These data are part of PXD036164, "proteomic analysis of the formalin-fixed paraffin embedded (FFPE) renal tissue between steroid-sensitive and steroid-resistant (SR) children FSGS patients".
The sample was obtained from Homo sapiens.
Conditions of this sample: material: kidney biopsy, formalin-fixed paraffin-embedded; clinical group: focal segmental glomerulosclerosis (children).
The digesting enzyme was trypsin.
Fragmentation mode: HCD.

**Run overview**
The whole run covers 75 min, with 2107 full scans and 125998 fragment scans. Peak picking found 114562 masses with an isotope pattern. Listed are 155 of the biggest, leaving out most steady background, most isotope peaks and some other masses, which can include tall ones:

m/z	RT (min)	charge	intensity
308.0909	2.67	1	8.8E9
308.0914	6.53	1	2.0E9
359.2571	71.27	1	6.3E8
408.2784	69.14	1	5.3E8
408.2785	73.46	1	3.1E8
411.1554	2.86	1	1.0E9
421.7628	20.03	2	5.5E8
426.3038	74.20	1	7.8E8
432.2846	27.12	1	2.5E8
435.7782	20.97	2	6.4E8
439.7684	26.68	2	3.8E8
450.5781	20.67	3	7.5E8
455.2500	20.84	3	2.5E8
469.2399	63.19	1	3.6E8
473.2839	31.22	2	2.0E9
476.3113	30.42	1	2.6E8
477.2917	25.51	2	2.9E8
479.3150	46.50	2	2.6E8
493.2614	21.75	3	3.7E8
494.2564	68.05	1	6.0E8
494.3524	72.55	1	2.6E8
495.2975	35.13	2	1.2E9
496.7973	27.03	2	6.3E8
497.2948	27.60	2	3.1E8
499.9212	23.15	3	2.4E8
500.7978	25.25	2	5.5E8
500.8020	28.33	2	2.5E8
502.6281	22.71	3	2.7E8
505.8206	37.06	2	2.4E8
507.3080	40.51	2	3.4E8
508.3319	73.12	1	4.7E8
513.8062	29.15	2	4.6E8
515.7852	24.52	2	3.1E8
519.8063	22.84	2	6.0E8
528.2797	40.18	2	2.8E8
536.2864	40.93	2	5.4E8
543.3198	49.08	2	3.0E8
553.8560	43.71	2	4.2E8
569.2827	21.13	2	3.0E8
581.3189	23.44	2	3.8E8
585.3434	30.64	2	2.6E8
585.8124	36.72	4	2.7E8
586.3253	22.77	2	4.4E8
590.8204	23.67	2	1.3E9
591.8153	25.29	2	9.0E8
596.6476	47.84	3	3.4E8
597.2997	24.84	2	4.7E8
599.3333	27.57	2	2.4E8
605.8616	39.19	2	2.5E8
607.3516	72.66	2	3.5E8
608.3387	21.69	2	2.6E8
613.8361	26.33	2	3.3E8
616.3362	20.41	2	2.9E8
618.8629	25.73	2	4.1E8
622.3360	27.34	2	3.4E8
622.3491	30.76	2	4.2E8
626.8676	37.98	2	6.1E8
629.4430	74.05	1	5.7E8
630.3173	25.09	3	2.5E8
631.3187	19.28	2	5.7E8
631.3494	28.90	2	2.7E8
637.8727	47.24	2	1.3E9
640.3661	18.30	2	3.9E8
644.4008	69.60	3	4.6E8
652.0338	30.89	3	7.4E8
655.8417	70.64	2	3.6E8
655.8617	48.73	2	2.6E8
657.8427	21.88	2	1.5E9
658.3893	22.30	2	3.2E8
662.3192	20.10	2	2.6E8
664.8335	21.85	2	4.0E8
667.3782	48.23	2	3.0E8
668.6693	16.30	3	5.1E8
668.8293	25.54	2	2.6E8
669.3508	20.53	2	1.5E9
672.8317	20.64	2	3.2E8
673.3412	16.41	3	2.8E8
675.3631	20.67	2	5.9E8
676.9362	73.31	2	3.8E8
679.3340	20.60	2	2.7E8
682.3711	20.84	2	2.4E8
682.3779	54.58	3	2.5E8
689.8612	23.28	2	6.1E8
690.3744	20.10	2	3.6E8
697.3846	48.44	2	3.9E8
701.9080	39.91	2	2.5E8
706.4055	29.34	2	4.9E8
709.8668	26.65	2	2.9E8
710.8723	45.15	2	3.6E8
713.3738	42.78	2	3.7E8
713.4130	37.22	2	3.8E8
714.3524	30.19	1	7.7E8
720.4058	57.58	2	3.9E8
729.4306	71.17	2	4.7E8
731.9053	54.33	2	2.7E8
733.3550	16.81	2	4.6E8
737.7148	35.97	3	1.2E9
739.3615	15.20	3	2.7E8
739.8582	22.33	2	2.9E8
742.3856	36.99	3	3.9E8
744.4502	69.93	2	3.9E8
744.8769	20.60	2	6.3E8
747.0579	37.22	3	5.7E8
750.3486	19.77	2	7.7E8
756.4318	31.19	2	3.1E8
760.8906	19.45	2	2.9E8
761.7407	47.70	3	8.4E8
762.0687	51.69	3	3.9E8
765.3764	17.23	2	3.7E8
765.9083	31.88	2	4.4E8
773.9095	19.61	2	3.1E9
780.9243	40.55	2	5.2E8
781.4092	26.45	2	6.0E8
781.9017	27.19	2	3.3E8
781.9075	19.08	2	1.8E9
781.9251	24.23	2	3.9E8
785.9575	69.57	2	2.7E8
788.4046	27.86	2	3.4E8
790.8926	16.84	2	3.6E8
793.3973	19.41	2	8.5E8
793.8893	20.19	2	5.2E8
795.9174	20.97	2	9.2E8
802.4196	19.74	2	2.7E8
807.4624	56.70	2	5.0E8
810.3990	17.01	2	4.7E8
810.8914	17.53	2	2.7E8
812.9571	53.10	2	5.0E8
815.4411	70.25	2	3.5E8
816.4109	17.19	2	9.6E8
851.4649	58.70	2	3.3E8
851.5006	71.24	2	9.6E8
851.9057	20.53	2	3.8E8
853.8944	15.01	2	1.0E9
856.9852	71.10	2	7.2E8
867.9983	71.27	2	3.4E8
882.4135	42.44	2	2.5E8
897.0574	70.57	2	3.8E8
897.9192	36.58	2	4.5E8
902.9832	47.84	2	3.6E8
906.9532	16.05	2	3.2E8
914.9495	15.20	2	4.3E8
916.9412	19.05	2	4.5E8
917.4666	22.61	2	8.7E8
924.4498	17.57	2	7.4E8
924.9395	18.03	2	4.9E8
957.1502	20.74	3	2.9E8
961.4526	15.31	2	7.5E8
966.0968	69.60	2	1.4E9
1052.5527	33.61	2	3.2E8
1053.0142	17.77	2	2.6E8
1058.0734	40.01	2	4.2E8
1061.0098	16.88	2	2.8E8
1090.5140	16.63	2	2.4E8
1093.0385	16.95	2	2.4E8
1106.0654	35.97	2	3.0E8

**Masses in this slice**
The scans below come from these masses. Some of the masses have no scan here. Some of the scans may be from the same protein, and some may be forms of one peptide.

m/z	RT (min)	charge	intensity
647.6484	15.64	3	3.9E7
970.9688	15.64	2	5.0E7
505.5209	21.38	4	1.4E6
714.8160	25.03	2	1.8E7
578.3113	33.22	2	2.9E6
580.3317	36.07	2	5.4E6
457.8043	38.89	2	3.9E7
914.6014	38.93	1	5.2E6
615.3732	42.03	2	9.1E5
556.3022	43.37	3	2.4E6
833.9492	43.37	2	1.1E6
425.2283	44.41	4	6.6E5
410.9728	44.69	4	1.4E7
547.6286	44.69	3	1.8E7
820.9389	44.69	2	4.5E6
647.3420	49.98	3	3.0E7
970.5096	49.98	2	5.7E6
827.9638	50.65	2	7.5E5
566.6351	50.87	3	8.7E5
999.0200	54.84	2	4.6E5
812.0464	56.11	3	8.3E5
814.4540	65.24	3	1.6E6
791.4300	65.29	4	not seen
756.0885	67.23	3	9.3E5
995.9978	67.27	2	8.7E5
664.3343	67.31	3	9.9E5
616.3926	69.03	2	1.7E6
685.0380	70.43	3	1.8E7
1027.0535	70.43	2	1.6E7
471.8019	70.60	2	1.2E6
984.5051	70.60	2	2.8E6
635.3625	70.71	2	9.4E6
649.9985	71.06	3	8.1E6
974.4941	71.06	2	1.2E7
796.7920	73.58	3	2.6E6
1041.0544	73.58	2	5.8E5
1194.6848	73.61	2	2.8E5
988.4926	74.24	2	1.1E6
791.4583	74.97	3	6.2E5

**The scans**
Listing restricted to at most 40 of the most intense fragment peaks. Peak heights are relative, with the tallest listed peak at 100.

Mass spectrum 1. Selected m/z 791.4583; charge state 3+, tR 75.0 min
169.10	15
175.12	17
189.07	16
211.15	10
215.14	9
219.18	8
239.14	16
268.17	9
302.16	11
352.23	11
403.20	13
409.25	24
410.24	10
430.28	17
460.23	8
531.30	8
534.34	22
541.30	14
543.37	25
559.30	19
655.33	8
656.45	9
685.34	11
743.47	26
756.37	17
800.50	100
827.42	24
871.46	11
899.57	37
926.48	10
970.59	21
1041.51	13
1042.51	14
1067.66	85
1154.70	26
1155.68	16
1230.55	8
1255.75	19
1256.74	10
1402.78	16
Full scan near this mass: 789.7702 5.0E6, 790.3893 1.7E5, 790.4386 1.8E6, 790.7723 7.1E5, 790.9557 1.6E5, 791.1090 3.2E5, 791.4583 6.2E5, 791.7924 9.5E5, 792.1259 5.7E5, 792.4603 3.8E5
Assignments: 175.12: y1, 430.28: y4, 543.37: y5, 656.45: y6, 743.47: y7, 800.50: y8, 899.57: y9, 970.59: y10, 1067.66: y11, 534.34: y11^2+, 1154.70: y12, 1255.75: y13, 1402.78: y14, 189.07: b2, 302.16: b3, 403.20: b4, 460.23: b5, 559.30: b6, 871.46: b10, 531.30: a6, 169.10: int PA, 215.14: int LT, 268.17: int PAV
ID: GMLTGVIAGAVFTSPAVGSILAAIR
Confidence in the match: 99%
Lower-ranked matches: none close

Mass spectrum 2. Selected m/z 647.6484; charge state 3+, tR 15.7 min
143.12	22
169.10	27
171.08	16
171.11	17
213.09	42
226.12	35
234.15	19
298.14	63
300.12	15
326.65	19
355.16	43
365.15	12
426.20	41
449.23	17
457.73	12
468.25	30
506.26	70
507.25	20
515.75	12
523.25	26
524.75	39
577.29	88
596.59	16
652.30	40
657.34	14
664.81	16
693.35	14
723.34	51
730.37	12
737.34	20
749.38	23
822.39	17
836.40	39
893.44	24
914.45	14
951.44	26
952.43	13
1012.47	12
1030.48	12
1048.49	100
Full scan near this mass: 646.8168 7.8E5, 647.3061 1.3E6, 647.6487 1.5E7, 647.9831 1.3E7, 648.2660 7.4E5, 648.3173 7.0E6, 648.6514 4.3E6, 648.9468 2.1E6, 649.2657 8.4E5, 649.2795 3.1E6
Assignments: 234.15: y2, 449.23: y5, 506.26: y6, 577.29: y7, 749.38: y9, 836.40: y10, 951.44: y11, 1048.49: y12, 524.75: y12^2+, 737.34: y16^2+, 171.11: b2, 468.25: b5, 693.35: b7, 822.39: b8, 893.44: b9, 1030.48: y12-H2O, 515.75: y12-H2O^2+, 143.12: a2, 169.10: int AP, 213.09: int PD, 226.12: int PQ, 298.14: int PAE, 300.12: int PDS, 355.16: int EPQ, 426.20: int AEPQ, 523.25: int PAEPQ, 652.30: int PAEPQE
ID: VAPAEPQEAPDSTAAGGSASK
Confidence in the match: 99%
Lower-ranked matches: none close

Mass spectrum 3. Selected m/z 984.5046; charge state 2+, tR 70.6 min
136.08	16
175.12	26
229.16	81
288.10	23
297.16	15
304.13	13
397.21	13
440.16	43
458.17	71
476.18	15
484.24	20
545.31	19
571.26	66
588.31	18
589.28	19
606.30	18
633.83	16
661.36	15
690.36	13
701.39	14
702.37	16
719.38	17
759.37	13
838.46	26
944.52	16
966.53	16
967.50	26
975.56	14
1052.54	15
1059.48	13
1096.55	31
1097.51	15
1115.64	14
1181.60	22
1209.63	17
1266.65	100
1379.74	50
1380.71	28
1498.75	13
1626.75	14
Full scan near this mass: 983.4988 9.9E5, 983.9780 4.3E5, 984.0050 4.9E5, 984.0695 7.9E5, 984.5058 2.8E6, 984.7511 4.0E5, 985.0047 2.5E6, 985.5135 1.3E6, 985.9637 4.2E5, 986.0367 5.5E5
Assignments: 175.12: y1, 588.31: y5, 701.39: y6, 838.46: y7, 967.50: y8, 1096.55: y9, 1209.63: y10, 1266.65: y11, 633.83: y11^2+, 1379.74: y12, 690.36: y12^2+, 288.10: b2, 476.18: b4, 589.28: b5, 759.37: b7, 1380.71: b12, 458.17: b4-H2O, 571.26: b5-H2O
ID: (fo)-VC(cam)STLLGLEEHLNALDR
Confidence in the match: 90%
Lower-ranked matches: none close

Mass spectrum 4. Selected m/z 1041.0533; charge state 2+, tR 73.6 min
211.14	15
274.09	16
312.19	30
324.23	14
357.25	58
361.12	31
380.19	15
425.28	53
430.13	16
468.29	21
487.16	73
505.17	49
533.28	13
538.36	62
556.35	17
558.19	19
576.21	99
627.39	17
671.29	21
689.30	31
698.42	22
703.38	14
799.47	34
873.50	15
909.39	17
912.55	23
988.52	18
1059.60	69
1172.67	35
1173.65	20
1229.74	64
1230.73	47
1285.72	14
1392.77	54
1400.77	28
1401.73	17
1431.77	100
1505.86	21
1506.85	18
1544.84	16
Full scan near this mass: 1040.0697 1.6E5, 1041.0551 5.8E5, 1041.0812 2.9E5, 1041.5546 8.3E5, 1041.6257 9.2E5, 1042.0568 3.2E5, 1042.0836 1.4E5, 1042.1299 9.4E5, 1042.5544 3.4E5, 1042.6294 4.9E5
Assignments: 357.25: y3, 556.35: y5, 627.39: y6, 698.42: y7, 799.47: y8, 912.55: y9, 1059.60: y10, 1229.74: y12, 1392.77: y13, 1505.86: y14, 274.09: b3, 361.12: b4, 505.17: b6, 576.21: b7, 689.30: b8, 909.39: b10, 468.29: y4-NH3, 430.13: b5-H2O, 487.16: b6-H2O, 558.19: b7-H2O, 671.29: b8-H2O, 211.14: int PL
ID: (fo)-MGGSSGALYGLFLTAAAQPLK
Confidence in the match: 85%
Lower-ranked matches: none close

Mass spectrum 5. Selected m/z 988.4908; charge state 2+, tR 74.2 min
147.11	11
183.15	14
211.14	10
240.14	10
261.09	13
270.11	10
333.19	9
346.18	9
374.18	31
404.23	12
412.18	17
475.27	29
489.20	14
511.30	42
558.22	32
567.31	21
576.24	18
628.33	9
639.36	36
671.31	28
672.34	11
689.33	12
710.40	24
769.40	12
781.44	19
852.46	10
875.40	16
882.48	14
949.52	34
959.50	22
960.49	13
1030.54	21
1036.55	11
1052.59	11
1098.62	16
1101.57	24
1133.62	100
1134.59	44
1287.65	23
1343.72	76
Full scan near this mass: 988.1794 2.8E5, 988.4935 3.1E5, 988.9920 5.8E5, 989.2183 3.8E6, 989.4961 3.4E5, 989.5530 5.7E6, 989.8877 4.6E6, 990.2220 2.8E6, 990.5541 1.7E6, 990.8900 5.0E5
Assignments: 147.11: y1, 333.19: y2, 404.23: y3, 959.50: y8, 1030.54: y9, 1101.57: y10, 1287.65: y11, 261.09: b2, 374.18: b3, 489.20: b4, 576.24: b5, 689.33: b6, 875.40: b7, 558.22: b5-H2O, 671.31: b6-H2O, 346.18: a3
ID: (fo)-TMLDSLWAAGQELQAWK
Confidence in the match: 90%
Lower-ranked matches: none close

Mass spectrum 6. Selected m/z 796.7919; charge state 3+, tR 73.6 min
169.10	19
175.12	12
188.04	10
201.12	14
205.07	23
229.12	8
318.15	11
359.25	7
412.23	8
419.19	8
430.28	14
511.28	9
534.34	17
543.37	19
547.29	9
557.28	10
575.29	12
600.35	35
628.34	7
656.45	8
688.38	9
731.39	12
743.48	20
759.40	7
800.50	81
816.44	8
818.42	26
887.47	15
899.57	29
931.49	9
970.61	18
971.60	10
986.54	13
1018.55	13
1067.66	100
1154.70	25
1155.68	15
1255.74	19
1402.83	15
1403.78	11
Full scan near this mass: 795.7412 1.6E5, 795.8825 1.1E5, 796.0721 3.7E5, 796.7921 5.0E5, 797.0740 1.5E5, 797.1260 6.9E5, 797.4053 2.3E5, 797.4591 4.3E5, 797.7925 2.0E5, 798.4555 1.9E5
Compared with scan 1, the neutral mass is about 16.00 Da heavier. Recurring here: that scan's y7, y8, y9, y10, y11, y11^2+, y12 and y13. Shifted by that mass: that scan's b2 to 205.07, b3 to 318.15, b4 to 419.19, b6 to 575.29, b10 to 887.47.
Assignments: 175.12: y1, 359.25: y3, 430.28: y4, 543.37: y5, 656.45: y6, 743.48: y7, 800.50: y8, 899.57: y9, 970.61: y10, 1067.66: y11, 534.34: y11^2+, 1154.70: y12, 1255.74: y13, 1402.83: y14, 205.07: b2, 318.15: b3, 419.19: b4, 575.29: b6, 688.38: b7, 759.40: b8, 816.44: b9, 887.47: b10, 986.54: b11, 557.28: b6-H2O, 547.29: a6, 169.10: int PA, 201.12: int SI
ID: GM(ox)LTGVIAGAVFTSPAVGSILAAIR
Confidence in the match: 99%
Lower-ranked matches: none close

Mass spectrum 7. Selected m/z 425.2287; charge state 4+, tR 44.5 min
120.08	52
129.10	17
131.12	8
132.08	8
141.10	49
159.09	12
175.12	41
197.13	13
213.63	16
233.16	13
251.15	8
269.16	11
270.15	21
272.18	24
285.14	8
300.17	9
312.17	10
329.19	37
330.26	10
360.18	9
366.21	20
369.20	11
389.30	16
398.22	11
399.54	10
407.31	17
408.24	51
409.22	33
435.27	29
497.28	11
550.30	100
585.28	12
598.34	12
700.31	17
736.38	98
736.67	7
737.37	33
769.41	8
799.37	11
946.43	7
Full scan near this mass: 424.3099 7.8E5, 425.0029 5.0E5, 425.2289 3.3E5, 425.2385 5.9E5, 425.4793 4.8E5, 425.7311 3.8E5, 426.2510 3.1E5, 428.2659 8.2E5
Assignments: 175.12: y1, 369.20: y2, 585.28: y4, 700.31: y5, 799.37: y6, 946.43: y7, 399.54: y9^3+, 120.08: F immonium
ID: LQLFHLFVDSEH(cam)R
Confidence in the match: 75%
Lower-ranked matches: none close

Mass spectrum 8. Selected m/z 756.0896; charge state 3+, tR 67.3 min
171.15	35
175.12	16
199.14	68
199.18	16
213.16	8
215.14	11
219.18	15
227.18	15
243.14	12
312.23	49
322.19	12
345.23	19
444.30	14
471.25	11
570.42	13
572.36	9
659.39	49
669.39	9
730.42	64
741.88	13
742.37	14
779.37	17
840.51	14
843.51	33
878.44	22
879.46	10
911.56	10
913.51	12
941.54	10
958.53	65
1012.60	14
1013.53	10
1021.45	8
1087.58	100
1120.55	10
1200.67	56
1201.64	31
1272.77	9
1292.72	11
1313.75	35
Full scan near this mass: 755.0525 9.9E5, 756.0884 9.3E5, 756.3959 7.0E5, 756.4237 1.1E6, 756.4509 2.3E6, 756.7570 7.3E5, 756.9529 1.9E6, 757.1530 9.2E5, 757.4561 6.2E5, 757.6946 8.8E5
Assignments: 911.56: y9, 1012.60: y10, 1272.77: y12
ID: MGGSSGALYGLFLTAAAQPLK(me)AK
Confidence in the match: 30%
Lower-ranked matches: none close

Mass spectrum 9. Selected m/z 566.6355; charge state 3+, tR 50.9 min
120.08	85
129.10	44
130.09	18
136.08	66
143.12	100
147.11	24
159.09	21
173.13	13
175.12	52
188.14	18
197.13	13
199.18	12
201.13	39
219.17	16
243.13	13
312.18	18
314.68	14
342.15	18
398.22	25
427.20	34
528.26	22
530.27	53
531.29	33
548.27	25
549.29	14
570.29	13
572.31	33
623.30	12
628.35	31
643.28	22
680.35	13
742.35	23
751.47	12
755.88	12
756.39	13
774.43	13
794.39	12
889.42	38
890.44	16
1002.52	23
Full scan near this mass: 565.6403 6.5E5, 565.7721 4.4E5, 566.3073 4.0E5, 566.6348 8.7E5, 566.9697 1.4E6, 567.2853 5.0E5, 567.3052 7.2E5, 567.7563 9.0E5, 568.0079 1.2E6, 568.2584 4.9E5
Assignments: 175.12: y1, 312.18: y2, 528.26: y4, 643.28: y5, 742.35: y6, 889.42: y7, 1002.52: y8, 570.29: y9^2+, 755.88: y12-NH3^2+, 143.12: a1, 398.22: int LFH, 120.08: F immonium
ID: (cam)-LQLFHLFVDSEHR
Confidence in the match: 70%
Lower-ranked matches: none close

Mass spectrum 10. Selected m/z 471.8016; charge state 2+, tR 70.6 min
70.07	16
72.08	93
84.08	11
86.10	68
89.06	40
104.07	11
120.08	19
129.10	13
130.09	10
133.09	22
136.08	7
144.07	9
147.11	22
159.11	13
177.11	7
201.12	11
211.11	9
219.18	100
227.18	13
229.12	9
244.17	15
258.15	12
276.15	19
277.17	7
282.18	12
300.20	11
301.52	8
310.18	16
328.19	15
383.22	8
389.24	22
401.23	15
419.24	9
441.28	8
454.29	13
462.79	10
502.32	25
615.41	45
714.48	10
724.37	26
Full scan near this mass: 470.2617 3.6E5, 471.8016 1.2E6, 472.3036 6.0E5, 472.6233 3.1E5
Assignments: 147.11: y1, 276.15: y2, 389.24: y3, 502.32: y4, 615.41: y5, 714.48: y6, 229.12: b2, 328.19: b3, 441.28: b4, 129.10: y1-H2O, 130.09: y1-NH3, 258.15: y2-H2O, 211.11: b2-H2O, 310.18: b3-H2O, 201.12: a2, 300.20: a3, 462.79: precursor-H2O^2+, 227.18: int LL, 72.08: V immonium, 84.08: K-NH3 immonium, 86.10: L/I immonium
ID: (fo)-LSVLLLEK
Confidence in the match: 90%
Lower-ranked matches: none close

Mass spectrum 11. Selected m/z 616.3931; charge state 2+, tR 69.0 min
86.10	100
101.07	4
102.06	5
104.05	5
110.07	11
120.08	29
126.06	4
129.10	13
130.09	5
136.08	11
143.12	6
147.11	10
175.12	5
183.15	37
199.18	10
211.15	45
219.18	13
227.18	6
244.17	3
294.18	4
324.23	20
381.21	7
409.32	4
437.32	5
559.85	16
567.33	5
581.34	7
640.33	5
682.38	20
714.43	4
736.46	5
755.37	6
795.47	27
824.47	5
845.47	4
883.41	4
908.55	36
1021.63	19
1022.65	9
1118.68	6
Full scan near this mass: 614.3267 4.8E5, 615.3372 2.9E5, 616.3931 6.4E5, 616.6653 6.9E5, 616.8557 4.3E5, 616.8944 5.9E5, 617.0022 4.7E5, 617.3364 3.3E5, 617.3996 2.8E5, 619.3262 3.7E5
Assignments: 147.11: y1, 294.18: y2, 381.21: y3, 581.34: y5, 682.38: y6, 795.47: y7, 908.55: y8, 1021.63: y9, 559.85: y10^2+, 211.15: b2, 324.23: b3, 437.32: b4, 129.10: y1-H2O, 130.09: y1-NH3, 183.15: a2, 409.32: a4, 199.18: int LL-CO, 227.18: int LL, 86.10: L/I immonium, 120.08: F immonium
ID: IPLLLTSLSFK
Confidence in the match: 99%
Lower-ranked matches: none close

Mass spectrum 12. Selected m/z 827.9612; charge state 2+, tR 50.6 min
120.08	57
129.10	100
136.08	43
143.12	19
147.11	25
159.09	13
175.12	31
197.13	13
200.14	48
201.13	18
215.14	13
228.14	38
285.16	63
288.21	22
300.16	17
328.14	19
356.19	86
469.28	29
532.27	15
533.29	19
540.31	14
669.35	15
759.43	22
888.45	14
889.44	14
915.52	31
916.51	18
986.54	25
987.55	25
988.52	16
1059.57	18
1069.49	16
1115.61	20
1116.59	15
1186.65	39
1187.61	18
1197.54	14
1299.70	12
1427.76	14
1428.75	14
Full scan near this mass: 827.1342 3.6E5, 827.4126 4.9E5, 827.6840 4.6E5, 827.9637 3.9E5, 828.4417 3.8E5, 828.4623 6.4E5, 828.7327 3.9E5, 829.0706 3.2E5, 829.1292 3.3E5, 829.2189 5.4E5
Assignments: 147.11: y1, 759.43: y7, 915.52: y9, 986.54: y10, 1115.61: y11, 1186.65: y12, 1299.70: y13, 1427.76: y15, 228.14: b2, 285.16: b3, 356.19: b4, 469.28: b5, 540.31: b6, 669.35: b7, 201.13: y2-NH3, 129.10: a1, 200.14: a2, 300.16: int GLE, 987.55: y10 13C
ID: (cam)-VAGALAEAGVGLEEIAK
Confidence in the match: 75%
Lower-ranked matches: none close

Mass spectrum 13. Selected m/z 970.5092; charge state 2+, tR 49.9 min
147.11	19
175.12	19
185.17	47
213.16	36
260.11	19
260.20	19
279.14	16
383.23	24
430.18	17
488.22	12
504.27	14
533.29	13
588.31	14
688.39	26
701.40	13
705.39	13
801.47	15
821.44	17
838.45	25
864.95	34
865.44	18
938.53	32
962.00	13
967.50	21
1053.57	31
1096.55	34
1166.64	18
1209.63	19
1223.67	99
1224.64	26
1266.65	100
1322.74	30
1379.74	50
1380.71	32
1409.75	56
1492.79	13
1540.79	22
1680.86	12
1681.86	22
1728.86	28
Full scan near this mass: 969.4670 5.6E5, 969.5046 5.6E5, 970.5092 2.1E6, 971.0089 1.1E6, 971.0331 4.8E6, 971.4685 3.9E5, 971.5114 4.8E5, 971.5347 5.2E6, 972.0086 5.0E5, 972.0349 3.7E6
Compared with scan 3, the neutral mass is about 27.99 Da lighter. Recurring here: scan 3's y5, y6, y7, y8, y9, y10, y11 and y12. Moved by the same mass: scan 3's b2 to 260.11.
Assignments: 175.12: y1, 588.31: y5, 701.40: y6, 838.45: y7, 967.50: y8, 1096.55: y9, 1209.63: y10, 1266.65: y11, 1379.74: y12, 260.11: b2, 821.44: y7-NH3, 430.18: b4-H2O, 962.00: precursor-NH3^2+
ID: VC(cam)STLLGLEEHLNALDR
Confidence in the match: 99%
Lower-ranked matches: none close
Probably co-isolated: VISTMSVGIDHLALDEIK, charge 2, m/z 971.03; its peaks: 147.11: y1, 213.16: b2, 260.20: y2, 504.27: y4, 688.39: y6, 938.53: y8, 1053.57: y9, 1223.67: y11, 1322.74: y12, 1681.86: b16

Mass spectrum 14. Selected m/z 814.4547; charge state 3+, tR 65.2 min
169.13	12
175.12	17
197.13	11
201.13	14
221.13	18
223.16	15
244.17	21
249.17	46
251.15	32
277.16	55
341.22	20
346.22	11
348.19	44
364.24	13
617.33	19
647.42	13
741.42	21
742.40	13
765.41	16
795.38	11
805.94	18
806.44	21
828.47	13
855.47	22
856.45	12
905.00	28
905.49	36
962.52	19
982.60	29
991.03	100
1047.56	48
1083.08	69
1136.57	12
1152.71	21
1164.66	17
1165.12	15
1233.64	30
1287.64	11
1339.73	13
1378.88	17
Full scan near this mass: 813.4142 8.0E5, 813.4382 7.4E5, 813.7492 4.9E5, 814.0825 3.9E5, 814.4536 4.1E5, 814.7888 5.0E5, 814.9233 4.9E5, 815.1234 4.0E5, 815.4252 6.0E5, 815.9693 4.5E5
Assignments: 175.12: y1, 828.47: y8, 741.42: y14^2+, 805.94: y15^2+, 855.47: y16^2+, 905.00: y17^2+, 962.52: y18^2+, 991.03: y19^2+, 1047.56: y20^2+, 1083.08: y21^2+, 277.16: b2, 348.19: b3
ID: IYAIGDVVEGRPELTPIAIMAGR
Confidence in the match: 90%
Lower-ranked matches: none close

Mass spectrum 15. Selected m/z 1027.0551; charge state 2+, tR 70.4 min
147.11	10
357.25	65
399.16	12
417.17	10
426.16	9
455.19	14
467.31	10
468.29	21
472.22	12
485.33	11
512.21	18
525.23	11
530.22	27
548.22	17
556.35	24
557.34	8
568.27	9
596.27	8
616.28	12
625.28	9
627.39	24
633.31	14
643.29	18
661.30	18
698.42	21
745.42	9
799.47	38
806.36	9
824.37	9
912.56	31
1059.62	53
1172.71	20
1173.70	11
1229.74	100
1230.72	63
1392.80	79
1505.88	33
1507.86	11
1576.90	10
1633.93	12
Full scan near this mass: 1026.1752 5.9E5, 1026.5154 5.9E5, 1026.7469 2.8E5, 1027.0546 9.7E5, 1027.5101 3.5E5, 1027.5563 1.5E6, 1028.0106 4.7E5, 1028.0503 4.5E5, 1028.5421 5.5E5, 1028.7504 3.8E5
Compared with scan 4, this peptide measures about 28.00 Da lighter. Recurring here: scan 4's y5, y6, y7, y8, y9, y12, y13 and y14. Moved by the same mass: scan 4's b7 to 548.22, b8 to 661.30.
Assignments: 147.11: y1, 357.25: y3, 556.35: y5, 627.39: y6, 698.42: y7, 799.47: y8, 912.56: y9, 1059.62: y10, 1172.71: y11, 1229.74: y12, 1392.80: y13, 1505.88: y14, 1576.90: y15, 1633.93: y16, 548.22: b7, 661.30: b8, 824.37: b9, 468.29: y4-NH3, 643.29: b8-H2O, 806.36: b9-H2O, 633.31: a8
ID: MGGSSGALYGLFLTAAAQPLK
Confidence in the match: 99%
Lower-ranked matches: none close

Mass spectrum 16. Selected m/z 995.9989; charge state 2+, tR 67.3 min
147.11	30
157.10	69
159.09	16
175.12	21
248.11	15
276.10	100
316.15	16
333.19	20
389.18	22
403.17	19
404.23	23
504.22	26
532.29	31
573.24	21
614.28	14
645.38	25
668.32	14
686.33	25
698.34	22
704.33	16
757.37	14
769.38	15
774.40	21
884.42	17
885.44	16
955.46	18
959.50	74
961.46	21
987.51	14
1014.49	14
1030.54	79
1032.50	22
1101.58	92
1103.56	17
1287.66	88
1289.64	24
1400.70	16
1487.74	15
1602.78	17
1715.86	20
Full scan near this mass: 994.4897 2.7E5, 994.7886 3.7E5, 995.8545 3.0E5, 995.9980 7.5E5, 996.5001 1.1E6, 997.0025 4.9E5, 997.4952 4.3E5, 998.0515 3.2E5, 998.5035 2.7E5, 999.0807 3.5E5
Compared with scan 5, this peptide measures about 15.02 Da heavier. Shared peaks include scan 5's y1, y2, y3, y8, y9, y10 and y11. Moved by the same mass: that scan's b2 to 276.10, b3 to 389.18, b4 to 504.22, b6 to 704.33.
Assignments: 147.11: y1, 333.19: y2, 404.23: y3, 532.29: y4, 645.38: y5, 774.40: y6, 959.50: y8, 1030.54: y9, 1101.58: y10, 1287.66: y11, 1487.74: y13, 1602.78: y14, 1715.86: y15, 276.10: b2, 389.18: b3, 504.22: b4, 704.33: b6, 961.46: b8, 1032.50: b9, 885.44: y7-NH3, 573.24: b5-H2O, 686.33: b6-H2O, 1014.49: b9-H2O, 248.11: a2, 316.15: int LDS, 159.09: W immonium
ID: (carb)-TMLDSLWAAGQELQAWK
Confidence in the match: 70%
Lower-ranked matches: none close

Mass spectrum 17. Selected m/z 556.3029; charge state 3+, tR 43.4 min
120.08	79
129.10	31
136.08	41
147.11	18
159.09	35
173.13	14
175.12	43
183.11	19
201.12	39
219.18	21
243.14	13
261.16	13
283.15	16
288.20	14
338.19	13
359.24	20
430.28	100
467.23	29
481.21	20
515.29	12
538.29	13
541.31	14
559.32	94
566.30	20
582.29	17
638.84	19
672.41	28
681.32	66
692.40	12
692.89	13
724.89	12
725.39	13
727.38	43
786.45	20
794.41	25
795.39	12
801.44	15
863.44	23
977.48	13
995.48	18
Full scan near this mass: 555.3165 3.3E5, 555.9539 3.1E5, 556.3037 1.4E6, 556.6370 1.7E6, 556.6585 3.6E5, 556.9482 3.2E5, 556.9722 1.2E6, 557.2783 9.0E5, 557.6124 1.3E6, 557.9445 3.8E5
Assignments: 175.12: y1, 288.20: y2, 359.24: y3, 430.28: y4, 559.32: y5, 672.41: y6, 786.45: y7, 201.12: b2, 338.19: b3, 467.23: b4, 566.30: b5, 681.32: b6, 794.41: b7, 995.48: b9, 541.31: y5-H2O, 183.11: b2-H2O, 863.44: b8-H2O, 977.48: b9-H2O, 173.13: a2, 243.14: int LE, 481.21: int HEVD
ID: SIHEVDISNLEAALR
Confidence in the match: 99%
Lower-ranked matches: none close

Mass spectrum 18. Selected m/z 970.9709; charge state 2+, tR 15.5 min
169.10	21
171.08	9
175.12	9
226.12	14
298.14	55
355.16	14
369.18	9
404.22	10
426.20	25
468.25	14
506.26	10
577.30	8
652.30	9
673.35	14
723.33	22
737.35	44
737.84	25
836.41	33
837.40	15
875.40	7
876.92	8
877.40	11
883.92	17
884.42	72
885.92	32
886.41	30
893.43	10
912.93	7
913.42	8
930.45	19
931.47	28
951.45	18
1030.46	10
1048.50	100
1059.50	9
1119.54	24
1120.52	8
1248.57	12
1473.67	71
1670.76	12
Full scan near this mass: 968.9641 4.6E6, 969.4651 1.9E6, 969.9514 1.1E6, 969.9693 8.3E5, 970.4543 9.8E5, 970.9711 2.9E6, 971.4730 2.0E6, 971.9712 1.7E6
Same neutral mass as scan 2, in a different charge state and at about the same time. Recurring here: that scan's b5, b9, y6, y7, y10, y11, y12 and y16^2+.
Assignments: 506.26: y6, 577.30: y7, 836.41: y10, 951.45: y11, 1048.50: y12, 1119.54: y13, 1248.57: y14, 1473.67: y16, 737.35: y16^2+, 837.40: y18^2+, 885.92: y19^2+, 468.25: b5, 893.43: b9, 1030.46: y12-H2O, 876.92: y19-H2O^2+, 877.40: y19-NH3^2+, 912.93: y20-NH3^2+, 169.10: int AP, 226.12: int PQ, 298.14: int PAE, 355.16: int EPQ, 369.18: int APAE, 426.20: int AEPQ, 652.30: int PAEPQE
ID: VAPAEPQEAPDSTAAGGSASK
Confidence in the match: 99%
Lower-ranked matches: none close

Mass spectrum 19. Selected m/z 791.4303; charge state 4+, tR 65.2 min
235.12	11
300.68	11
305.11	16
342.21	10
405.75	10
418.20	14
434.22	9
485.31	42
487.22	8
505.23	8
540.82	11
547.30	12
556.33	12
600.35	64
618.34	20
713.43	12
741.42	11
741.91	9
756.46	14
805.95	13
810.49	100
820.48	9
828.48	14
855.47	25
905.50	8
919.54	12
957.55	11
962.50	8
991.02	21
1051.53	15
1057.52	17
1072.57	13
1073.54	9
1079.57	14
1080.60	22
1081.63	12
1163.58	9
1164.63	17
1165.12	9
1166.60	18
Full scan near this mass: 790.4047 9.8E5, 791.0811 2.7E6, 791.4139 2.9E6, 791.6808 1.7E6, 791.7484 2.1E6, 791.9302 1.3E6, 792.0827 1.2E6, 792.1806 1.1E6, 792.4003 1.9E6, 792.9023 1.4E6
Against scan 14, this peptide measures about 721.35 Da heavier. Shared peaks include scan 14's y8, y14^2+, y15^2+, y16^2+ and y19^2+.
Assignments: 434.22: y4, 547.30: y5, 618.34: y6, 828.48: y8, 741.42: y14^2+, 805.95: y15^2+, 855.47: y16^2+, 991.02: y19^2+, 1164.63: y22^2+, 1051.53: b10-H2O
ID: EATSVPHIYAIGDVVEGRPELTPIAIMAGR
Confidence in the match: 90%
Lower-ranked matches: none close
Probably co-isolated: LLDIESQEELEDFPLPTVQR, charge 3, m/z 791.08; its peaks: 342.21: b3, 600.35: y5, 713.43: y6, 810.49: y7, 957.55: y8, 1057.52: b9

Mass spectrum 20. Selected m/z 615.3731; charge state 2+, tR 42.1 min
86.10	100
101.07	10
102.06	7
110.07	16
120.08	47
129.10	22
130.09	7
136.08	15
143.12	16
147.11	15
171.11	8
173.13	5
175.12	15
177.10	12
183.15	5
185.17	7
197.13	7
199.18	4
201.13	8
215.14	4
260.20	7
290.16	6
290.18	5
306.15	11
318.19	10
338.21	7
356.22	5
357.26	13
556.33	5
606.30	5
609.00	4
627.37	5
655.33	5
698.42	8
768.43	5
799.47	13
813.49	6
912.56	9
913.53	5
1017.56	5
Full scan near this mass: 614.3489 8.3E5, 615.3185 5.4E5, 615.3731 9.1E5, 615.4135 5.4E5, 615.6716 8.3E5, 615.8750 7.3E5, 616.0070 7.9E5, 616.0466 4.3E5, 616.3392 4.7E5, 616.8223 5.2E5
Against scan 15, the neutral mass is about 823.36 Da lighter. Recurring here: scan 15's y1, y3, y7, y8 and y9.
Assignments: 147.11: y1, 260.20: y2, 357.26: y3, 627.37: y6, 698.42: y7, 799.47: y8, 912.56: y9, 171.11: b2, 318.19: b3, 129.10: y1-H2O, 130.09: y1-NH3, 143.12: a2, 197.13: int LT-H2O, 215.14: int LT, 86.10: L/I immonium, 101.07: Q immonium, 120.08: F immonium
ID: GLFLTAAAQPLK
Confidence in the match: 99%
Lower-ranked matches: none close

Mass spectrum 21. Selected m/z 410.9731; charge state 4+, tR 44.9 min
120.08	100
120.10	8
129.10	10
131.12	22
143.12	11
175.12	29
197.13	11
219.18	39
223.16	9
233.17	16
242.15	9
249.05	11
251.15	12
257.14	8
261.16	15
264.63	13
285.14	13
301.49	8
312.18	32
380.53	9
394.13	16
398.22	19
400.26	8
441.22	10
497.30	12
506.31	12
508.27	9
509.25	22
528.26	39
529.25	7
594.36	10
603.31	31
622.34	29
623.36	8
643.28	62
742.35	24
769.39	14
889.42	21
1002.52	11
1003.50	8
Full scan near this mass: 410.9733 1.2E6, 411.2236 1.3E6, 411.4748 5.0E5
Assignments: 175.12: y1, 312.18: y2, 441.22: y3, 528.26: y4, 264.63: y4^2+, 643.28: y5, 742.35: y6, 889.42: y7, 1002.52: y8, 380.53: y9^3+, 242.15: b2, 622.34: b5-NH3, 233.17: int LF-CO, 257.14: int FH-CO, 261.16: int LF, 285.14: int FH, 398.22: int LFH, 120.08: F immonium
ID: LQLFHLFVDSEHR
Confidence in the match: 99%
Lower-ranked matches: none close

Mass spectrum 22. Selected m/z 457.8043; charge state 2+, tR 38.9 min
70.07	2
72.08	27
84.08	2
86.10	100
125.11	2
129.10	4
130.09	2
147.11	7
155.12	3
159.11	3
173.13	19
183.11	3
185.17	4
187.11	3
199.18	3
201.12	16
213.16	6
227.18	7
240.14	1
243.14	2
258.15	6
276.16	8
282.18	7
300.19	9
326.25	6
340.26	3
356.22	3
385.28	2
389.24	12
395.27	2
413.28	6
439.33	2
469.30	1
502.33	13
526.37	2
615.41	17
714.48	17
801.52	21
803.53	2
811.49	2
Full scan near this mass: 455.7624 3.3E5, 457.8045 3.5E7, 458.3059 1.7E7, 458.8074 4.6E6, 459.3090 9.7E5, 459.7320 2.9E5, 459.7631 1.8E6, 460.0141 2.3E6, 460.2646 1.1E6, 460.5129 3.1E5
Relative to scan 10, the neutral mass is about 27.99 Da lighter. Shared peaks include scan 10's y1, y2, y3, y4, y5 and y6. Shifted by that mass: that scan's b2 to 201.12, b3 to 300.19, b4 to 413.28.
Assignments: 147.11: y1, 276.16: y2, 389.24: y3, 502.33: y4, 615.41: y5, 714.48: y6, 801.52: y7, 201.12: b2, 300.19: b3, 413.28: b4, 526.37: b5, 129.10: y1-H2O, 130.09: y1-NH3, 258.15: y2-H2O, 183.11: b2-H2O, 282.18: b3-H2O, 395.27: b4-H2O, 173.13: a2, 385.28: a4, 159.11: int SV-CO, 185.17: int VL-CO, 187.11: int SV, 199.18: int LL-CO, 213.16: int VL, 227.18: int LL, 243.14: int LE, 326.25: int VLL, 340.26: int LLL, 356.22: int LLE, 439.33: int VLLL, 469.30: int LLLE, 72.08: V immonium, 84.08: K-NH3 immonium, 86.10: L/I immonium
ID: LSVLLLEK
Confidence in the match: 99%
Lower-ranked matches: none close

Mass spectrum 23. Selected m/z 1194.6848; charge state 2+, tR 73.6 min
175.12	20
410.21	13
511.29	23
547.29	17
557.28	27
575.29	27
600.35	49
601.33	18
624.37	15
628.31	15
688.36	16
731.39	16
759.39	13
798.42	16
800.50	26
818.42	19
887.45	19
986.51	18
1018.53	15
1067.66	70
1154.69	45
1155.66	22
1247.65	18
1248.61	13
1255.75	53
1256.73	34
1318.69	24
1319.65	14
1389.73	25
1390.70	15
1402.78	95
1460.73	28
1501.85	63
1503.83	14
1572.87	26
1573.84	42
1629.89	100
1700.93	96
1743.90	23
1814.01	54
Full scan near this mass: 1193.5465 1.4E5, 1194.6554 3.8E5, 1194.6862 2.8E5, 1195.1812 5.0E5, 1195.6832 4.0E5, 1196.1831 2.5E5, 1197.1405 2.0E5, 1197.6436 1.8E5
Same neutral mass as scan 6, in a different charge state and at about the same time. Recurring here: that scan's b6, b8, b10, y1, y8, y11, y12 and y13.
Assignments: 175.12: y1, 800.50: y8, 1067.66: y11, 1154.69: y12, 1255.75: y13, 1402.78: y14, 1501.85: y15, 575.29: b6, 688.36: b7, 759.39: b8, 887.45: b10, 511.29: b6-CH4SO, 557.28: b6-H2O, 798.42: b9-H2O
ID: GM(ox)LTGVIAGAVFTSPAVGSILAAIR
Confidence in the match: 90%
Lower-ranked matches: none close

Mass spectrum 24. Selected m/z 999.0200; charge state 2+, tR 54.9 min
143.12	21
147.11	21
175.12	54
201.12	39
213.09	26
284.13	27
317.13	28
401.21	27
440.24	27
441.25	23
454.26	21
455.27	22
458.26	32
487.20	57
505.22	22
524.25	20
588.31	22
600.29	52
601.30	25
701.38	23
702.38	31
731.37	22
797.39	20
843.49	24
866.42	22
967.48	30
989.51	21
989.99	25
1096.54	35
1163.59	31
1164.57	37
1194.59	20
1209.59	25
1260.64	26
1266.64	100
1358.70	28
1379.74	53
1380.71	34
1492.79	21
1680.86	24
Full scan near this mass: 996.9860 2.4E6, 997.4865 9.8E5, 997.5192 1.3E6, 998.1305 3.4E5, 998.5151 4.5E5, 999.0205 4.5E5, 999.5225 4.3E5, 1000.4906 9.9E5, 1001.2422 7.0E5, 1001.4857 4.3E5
Compared with scan 13, this peptide measures about 57.02 Da heavier. Shared peaks include scan 13's y1, y5, y8, y9, y11 and y12. Shifted by that mass: scan 13's b2 to 317.13.
Assignments: 175.12: y1, 588.31: y5, 701.38: y6, 967.48: y8, 1096.54: y9, 1266.64: y11, 1379.74: y12, 1492.79: y13, 1680.86: y15, 317.13: b2, 731.37: b6, 487.20: b4-H2O, 600.29: b5-H2O, 989.99: precursor-H2O^2+
ID: (cam)-VC(cam)STLLGLEEHLNALDR
Confidence in the match: 90%
Lower-ranked matches: none close

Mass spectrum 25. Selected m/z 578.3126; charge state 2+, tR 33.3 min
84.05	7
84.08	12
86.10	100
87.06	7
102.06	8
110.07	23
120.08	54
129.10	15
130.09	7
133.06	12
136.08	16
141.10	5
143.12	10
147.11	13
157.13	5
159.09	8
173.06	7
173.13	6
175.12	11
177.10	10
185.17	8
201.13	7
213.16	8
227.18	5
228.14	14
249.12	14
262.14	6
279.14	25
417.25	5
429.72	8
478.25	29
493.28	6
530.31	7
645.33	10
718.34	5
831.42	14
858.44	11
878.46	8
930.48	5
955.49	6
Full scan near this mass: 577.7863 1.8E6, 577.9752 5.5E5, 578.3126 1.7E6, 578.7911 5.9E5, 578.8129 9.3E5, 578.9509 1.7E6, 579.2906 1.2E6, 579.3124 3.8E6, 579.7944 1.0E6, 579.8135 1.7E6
Assignments: 147.11: y1, 262.14: y2, 858.44: y7, 429.72: y7^2+, 955.49: y8, 478.25: y8^2+, 201.13: b2, 129.10: y1-H2O, 130.09: y1-NH3, 173.13: a2, 84.05: E-H2O immonium, 84.08: K-NH3 immonium, 86.10: L/I immonium, 102.06: E immonium, 159.09: W immonium
ID: ISPPWALEDK
Confidence in the match: 90%
Lower-ranked matches: none close

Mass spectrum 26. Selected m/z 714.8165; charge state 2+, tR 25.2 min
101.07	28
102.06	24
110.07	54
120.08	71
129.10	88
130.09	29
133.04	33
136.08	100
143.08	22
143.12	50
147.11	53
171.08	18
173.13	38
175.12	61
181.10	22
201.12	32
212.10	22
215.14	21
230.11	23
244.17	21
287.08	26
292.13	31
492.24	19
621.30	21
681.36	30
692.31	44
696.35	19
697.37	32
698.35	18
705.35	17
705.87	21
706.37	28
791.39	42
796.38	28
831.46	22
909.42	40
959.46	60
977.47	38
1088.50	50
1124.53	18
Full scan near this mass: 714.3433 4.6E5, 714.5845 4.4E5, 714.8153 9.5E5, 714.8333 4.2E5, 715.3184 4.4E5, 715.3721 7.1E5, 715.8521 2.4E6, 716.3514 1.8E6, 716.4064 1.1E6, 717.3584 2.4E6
Assignments: 147.11: y1, 492.24: y4, 692.31: y6, 791.39: y7, 977.47: y8, 1124.53: y9, 129.10: y1-H2O, 130.09: y1-NH3, 959.46: y8-H2O, 287.08: b3-H2O, 102.06: E immonium, 120.08: F immonium, 133.04: C(cam) immonium
ID: GSC(cam)FWVAESEEK
Confidence in the match: 99%
Lower-ranked matches: none close

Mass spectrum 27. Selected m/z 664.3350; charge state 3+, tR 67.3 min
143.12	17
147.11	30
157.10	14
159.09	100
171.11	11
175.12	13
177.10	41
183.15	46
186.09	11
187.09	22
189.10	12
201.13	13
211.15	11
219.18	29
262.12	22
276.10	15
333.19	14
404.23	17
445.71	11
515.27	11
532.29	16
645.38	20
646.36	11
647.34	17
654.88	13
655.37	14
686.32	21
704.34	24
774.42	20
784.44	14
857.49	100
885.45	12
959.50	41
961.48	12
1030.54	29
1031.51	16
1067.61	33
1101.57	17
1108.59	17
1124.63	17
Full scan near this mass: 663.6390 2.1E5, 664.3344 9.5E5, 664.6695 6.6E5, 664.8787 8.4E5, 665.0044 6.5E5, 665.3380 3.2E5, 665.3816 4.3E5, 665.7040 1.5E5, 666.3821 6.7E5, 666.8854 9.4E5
Compared with scan 5, this peptide measures about 15.02 Da heavier. Shared peaks include that scan's y1, y2, y3, y8, y9 and y10. Moved by the same mass: scan 5's b2 to 276.10, b6 to 704.34.
Assignments: 147.11: y1, 333.19: y2, 404.23: y3, 532.29: y4, 645.38: y5, 774.42: y6, 959.50: y8, 1030.54: y9, 1101.57: y10, 276.10: b2, 704.34: b6, 885.45: y7-NH3, 686.32: b6-H2O, 186.09: int GQ, 201.13: int SL, 159.09: W immonium
ID: (carb)-TMLDSLWAAGQELQAWK
Confidence in the match: 75%
Lower-ranked matches: none close

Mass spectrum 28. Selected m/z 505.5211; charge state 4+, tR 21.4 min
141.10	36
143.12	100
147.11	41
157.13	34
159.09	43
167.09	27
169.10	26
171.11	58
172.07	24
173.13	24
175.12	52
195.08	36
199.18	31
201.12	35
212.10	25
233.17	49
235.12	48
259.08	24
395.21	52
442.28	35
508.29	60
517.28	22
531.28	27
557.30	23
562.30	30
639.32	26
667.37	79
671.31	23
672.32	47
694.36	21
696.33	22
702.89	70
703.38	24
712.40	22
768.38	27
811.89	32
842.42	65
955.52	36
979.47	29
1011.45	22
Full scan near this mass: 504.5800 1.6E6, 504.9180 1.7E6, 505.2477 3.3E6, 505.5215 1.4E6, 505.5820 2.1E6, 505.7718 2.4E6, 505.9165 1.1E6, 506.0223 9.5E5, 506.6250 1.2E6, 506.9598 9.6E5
Assignments: 147.11: y1, 639.32: y12^2+, 768.38: y16^2+, 811.89: y17^2+, 171.11: b2, 143.12: a2
ID: VALLSGGGSGHEPAH(cam)AGFIGK
Confidence in the match: 15%
Lower-ranked matches: VALLSGGGSGH(cam)EPAHAGFIGK (15%)
These differ only in where the modification sits.

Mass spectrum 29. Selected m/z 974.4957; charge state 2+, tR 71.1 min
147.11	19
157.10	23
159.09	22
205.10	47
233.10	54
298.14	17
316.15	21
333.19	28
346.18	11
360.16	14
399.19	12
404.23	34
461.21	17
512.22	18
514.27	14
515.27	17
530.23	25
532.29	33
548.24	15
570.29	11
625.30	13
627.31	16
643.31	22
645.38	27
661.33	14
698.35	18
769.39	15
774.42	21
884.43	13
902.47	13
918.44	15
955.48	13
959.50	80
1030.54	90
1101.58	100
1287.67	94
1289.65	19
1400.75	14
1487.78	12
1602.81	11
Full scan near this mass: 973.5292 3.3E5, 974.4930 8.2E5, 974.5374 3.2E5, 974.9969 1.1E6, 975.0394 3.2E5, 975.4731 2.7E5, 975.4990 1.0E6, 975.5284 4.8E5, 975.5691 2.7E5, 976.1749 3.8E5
Against scan 5, this peptide measures about 27.99 Da lighter. The peaks in common include that scan's y1, y2, y3, y8, y9, y10 and y11. Shifted by that mass: that scan's b2 to 233.10, b3 to 346.18, b4 to 461.21, b5 to 548.24, b6 to 661.33.
Assignments: 147.11: y1, 333.19: y2, 404.23: y3, 532.29: y4, 645.38: y5, 774.42: y6, 902.47: y7, 959.50: y8, 1030.54: y9, 1101.58: y10, 1287.67: y11, 1400.75: y12, 1487.78: y13, 1602.81: y14, 233.10: b2, 346.18: b3, 461.21: b4, 548.24: b5, 661.33: b6, 918.44: b8, 515.27: y4-NH3, 530.23: b5-H2O, 643.31: b6-H2O, 205.10: a2, 298.14: int LDS-H2O, 316.15: int LDS, 360.16: int MLD, 159.09: W immonium
ID: TMLDSLWAAGQELQAWK
Confidence in the match: 99%
Lower-ranked matches: none close

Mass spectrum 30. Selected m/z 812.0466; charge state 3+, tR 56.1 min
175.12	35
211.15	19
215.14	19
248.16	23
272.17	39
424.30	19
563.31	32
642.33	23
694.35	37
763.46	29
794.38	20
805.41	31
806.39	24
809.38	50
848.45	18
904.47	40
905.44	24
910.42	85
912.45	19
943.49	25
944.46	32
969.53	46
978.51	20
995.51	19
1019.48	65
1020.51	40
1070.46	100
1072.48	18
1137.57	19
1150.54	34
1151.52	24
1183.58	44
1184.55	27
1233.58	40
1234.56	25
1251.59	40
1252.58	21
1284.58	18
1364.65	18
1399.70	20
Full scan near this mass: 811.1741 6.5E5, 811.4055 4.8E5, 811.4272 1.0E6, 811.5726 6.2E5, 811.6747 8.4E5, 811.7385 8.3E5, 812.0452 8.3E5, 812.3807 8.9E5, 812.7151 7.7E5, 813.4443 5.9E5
Assignments: 248.16: y2, 563.31: y5, 694.35: y6, 809.38: y7, 910.42: y8, 1070.46: y9, 1284.58: y11, 642.33: b5, 904.47: b7, 1019.48: b8, 1150.54: b9, 1251.59: b10, 1364.65: b11, 1233.58: b10-H2O, 1234.56: b10-NH3, 215.14: int TL
ID: KPWTEYVDMTLC(cam)TDMSDITK
Confidence in the match: 99%
Lower-ranked matches: none close

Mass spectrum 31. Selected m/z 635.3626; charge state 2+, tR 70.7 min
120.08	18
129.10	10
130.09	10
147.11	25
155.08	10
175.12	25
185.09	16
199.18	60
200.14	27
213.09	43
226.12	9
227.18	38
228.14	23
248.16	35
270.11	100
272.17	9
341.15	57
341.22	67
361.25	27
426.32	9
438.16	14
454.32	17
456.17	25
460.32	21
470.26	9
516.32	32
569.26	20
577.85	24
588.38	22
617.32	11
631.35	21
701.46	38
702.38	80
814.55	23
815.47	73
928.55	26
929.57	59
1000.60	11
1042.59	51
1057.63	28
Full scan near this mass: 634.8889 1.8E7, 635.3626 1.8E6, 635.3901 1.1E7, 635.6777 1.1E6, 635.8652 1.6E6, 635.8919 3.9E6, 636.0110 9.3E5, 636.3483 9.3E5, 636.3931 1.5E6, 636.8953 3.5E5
Assignments: 147.11: y1, 248.16: y2, 361.25: y3, 460.32: y4, 588.38: y5, 701.46: y6, 814.55: y7, 929.57: y8, 1000.60: y9, 1057.63: y10, 577.85: y11^2+, 213.09: b2, 270.11: b3, 341.15: b4, 456.17: b5, 569.26: b6, 129.10: y1-H2O, 130.09: y1-NH3, 438.16: b5-H2O, 185.09: a2, 155.08: int PG, 199.18: int LL-CO, 200.14: int QV-CO, 226.12: int PGA, 227.18: int LL, 228.14: int QV, 470.26: int DLLQ
ID: (fo)-SPGADLLQVLTK
Confidence in the match: 90%
Lower-ranked matches: none close

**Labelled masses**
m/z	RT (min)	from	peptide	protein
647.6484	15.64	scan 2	VAPAEPQEAPDSTAAGGSASK	TKFC
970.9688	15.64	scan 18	VAPAEPQEAPDSTAAGGSASK	TKFC
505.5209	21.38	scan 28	VALLSGGGSGHEPAH(cam)AGFIGK (only a guess)	TKFC, if the peptide is right
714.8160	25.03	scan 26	GSC(cam)FWVAESEEK	NAT8 (or a close relative)
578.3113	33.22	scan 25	ISPPWALEDK	PLEKHA6
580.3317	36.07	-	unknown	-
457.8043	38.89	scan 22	LSVLLLEK	TKFC
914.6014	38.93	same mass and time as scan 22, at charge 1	LSVLLLEK	TKFC
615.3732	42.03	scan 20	GLFLTAAAQPLK	TKFC
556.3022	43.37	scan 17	SIHEVDISNLEAALR	PLEKHA6
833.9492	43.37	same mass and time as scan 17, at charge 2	SIHEVDISNLEAALR	PLEKHA6
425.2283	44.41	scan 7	LQLFHLFVDSEH(cam)R (uncertain)	NAT8, if the peptide is right
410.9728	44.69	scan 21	LQLFHLFVDSEHR	NAT8
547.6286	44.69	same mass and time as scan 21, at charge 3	LQLFHLFVDSEHR	NAT8
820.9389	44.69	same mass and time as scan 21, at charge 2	LQLFHLFVDSEHR	NAT8
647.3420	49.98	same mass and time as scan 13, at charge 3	VC(cam)STLLGLEEHLNALDR	TKFC
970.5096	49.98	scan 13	VC(cam)STLLGLEEHLNALDR	TKFC
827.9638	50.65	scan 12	(cam)-VAGALAEAGVGLEEIAK (uncertain)	TKFC, if the peptide is right
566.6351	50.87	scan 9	(cam)-LQLFHLFVDSEHR (uncertain)	NAT8, if the peptide is right
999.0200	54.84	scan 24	(cam)-VC(cam)STLLGLEEHLNALDR	TKFC
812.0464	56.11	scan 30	KPWTEYVDMTLC(cam)TDMSDITK	NAT8
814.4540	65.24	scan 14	IYAIGDVVEGRPELTPIAIMAGR	TXNRD2
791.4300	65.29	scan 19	EATSVPHIYAIGDVVEGRPELTPIAIMAGR	TXNRD2
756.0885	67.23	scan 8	MGGSSGALYGLFLTAAAQPLK(me)AK (only a guess)	TKFC, if the peptide is right
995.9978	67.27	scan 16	(carb)-TMLDSLWAAGQELQAWK (uncertain)	TKFC, if the peptide is right
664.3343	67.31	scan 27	(carb)-TMLDSLWAAGQELQAWK (uncertain)	TKFC, if the peptide is right
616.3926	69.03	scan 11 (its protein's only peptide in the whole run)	IPLLLTSLSFK	PDCD11 (rests on one peptide)
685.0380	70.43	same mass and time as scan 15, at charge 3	MGGSSGALYGLFLTAAAQPLK	TKFC
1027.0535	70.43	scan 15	MGGSSGALYGLFLTAAAQPLK	TKFC
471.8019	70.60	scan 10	(fo)-LSVLLLEK	TKFC
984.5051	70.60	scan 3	(fo)-VC(cam)STLLGLEEHLNALDR	TKFC
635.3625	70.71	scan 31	(fo)-SPGADLLQVLTK	TKFC
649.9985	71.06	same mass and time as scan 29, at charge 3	TMLDSLWAAGQELQAWK	TKFC
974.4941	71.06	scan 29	TMLDSLWAAGQELQAWK	TKFC
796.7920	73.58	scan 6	GM(ox)LTGVIAGAVFTSPAVGSILAAIR	TKFC
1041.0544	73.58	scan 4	(fo)-MGGSSGALYGLFLTAAAQPLK	TKFC
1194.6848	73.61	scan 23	GM(ox)LTGVIAGAVFTSPAVGSILAAIR	TKFC
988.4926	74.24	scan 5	(fo)-TMLDSLWAAGQELQAWK	TKFC
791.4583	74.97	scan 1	GMLTGVIAGAVFTSPAVGSILAAIR	TKFC

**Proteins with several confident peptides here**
- Scans 1, 2, 3, 4, 5, 6, 10, 13, 15, 18, 20, 22, 23, 24, 29 and 31: 8 peptides of Triokinase/FMN cyclase (TKFC, Q3LXA3). These scans cover residues 70-94, 352-372, 381-397, 435-463 and 494-522 of its 575 residues. Scans 8, 12, 16, 27 and 28 may belong here too.
- Scans 14 and 19: 2 peptides of Thioredoxin reductase 2, mitochondrial (TXNRD2, Q9NNW7). These scans cover residues 347-376 of its 524 residues.
- Scans 17 and 25: 2 peptides of Pleckstrin homology domain-containing family A member 6 (PLEKHA6, Q9Y2H5). These scans cover residues 383-392 and 867-881 of its 1048 residues.
- Scans 21, 26 and 30: 3 peptides of N-acetyltransferase 8 (NAT8, Q9UHE5). These scans cover residues 80-99, 106-117 and 137-149 of its 227 residues. 1 of the peptides could also come from a close relative. Scans 7 and 9 may belong here too.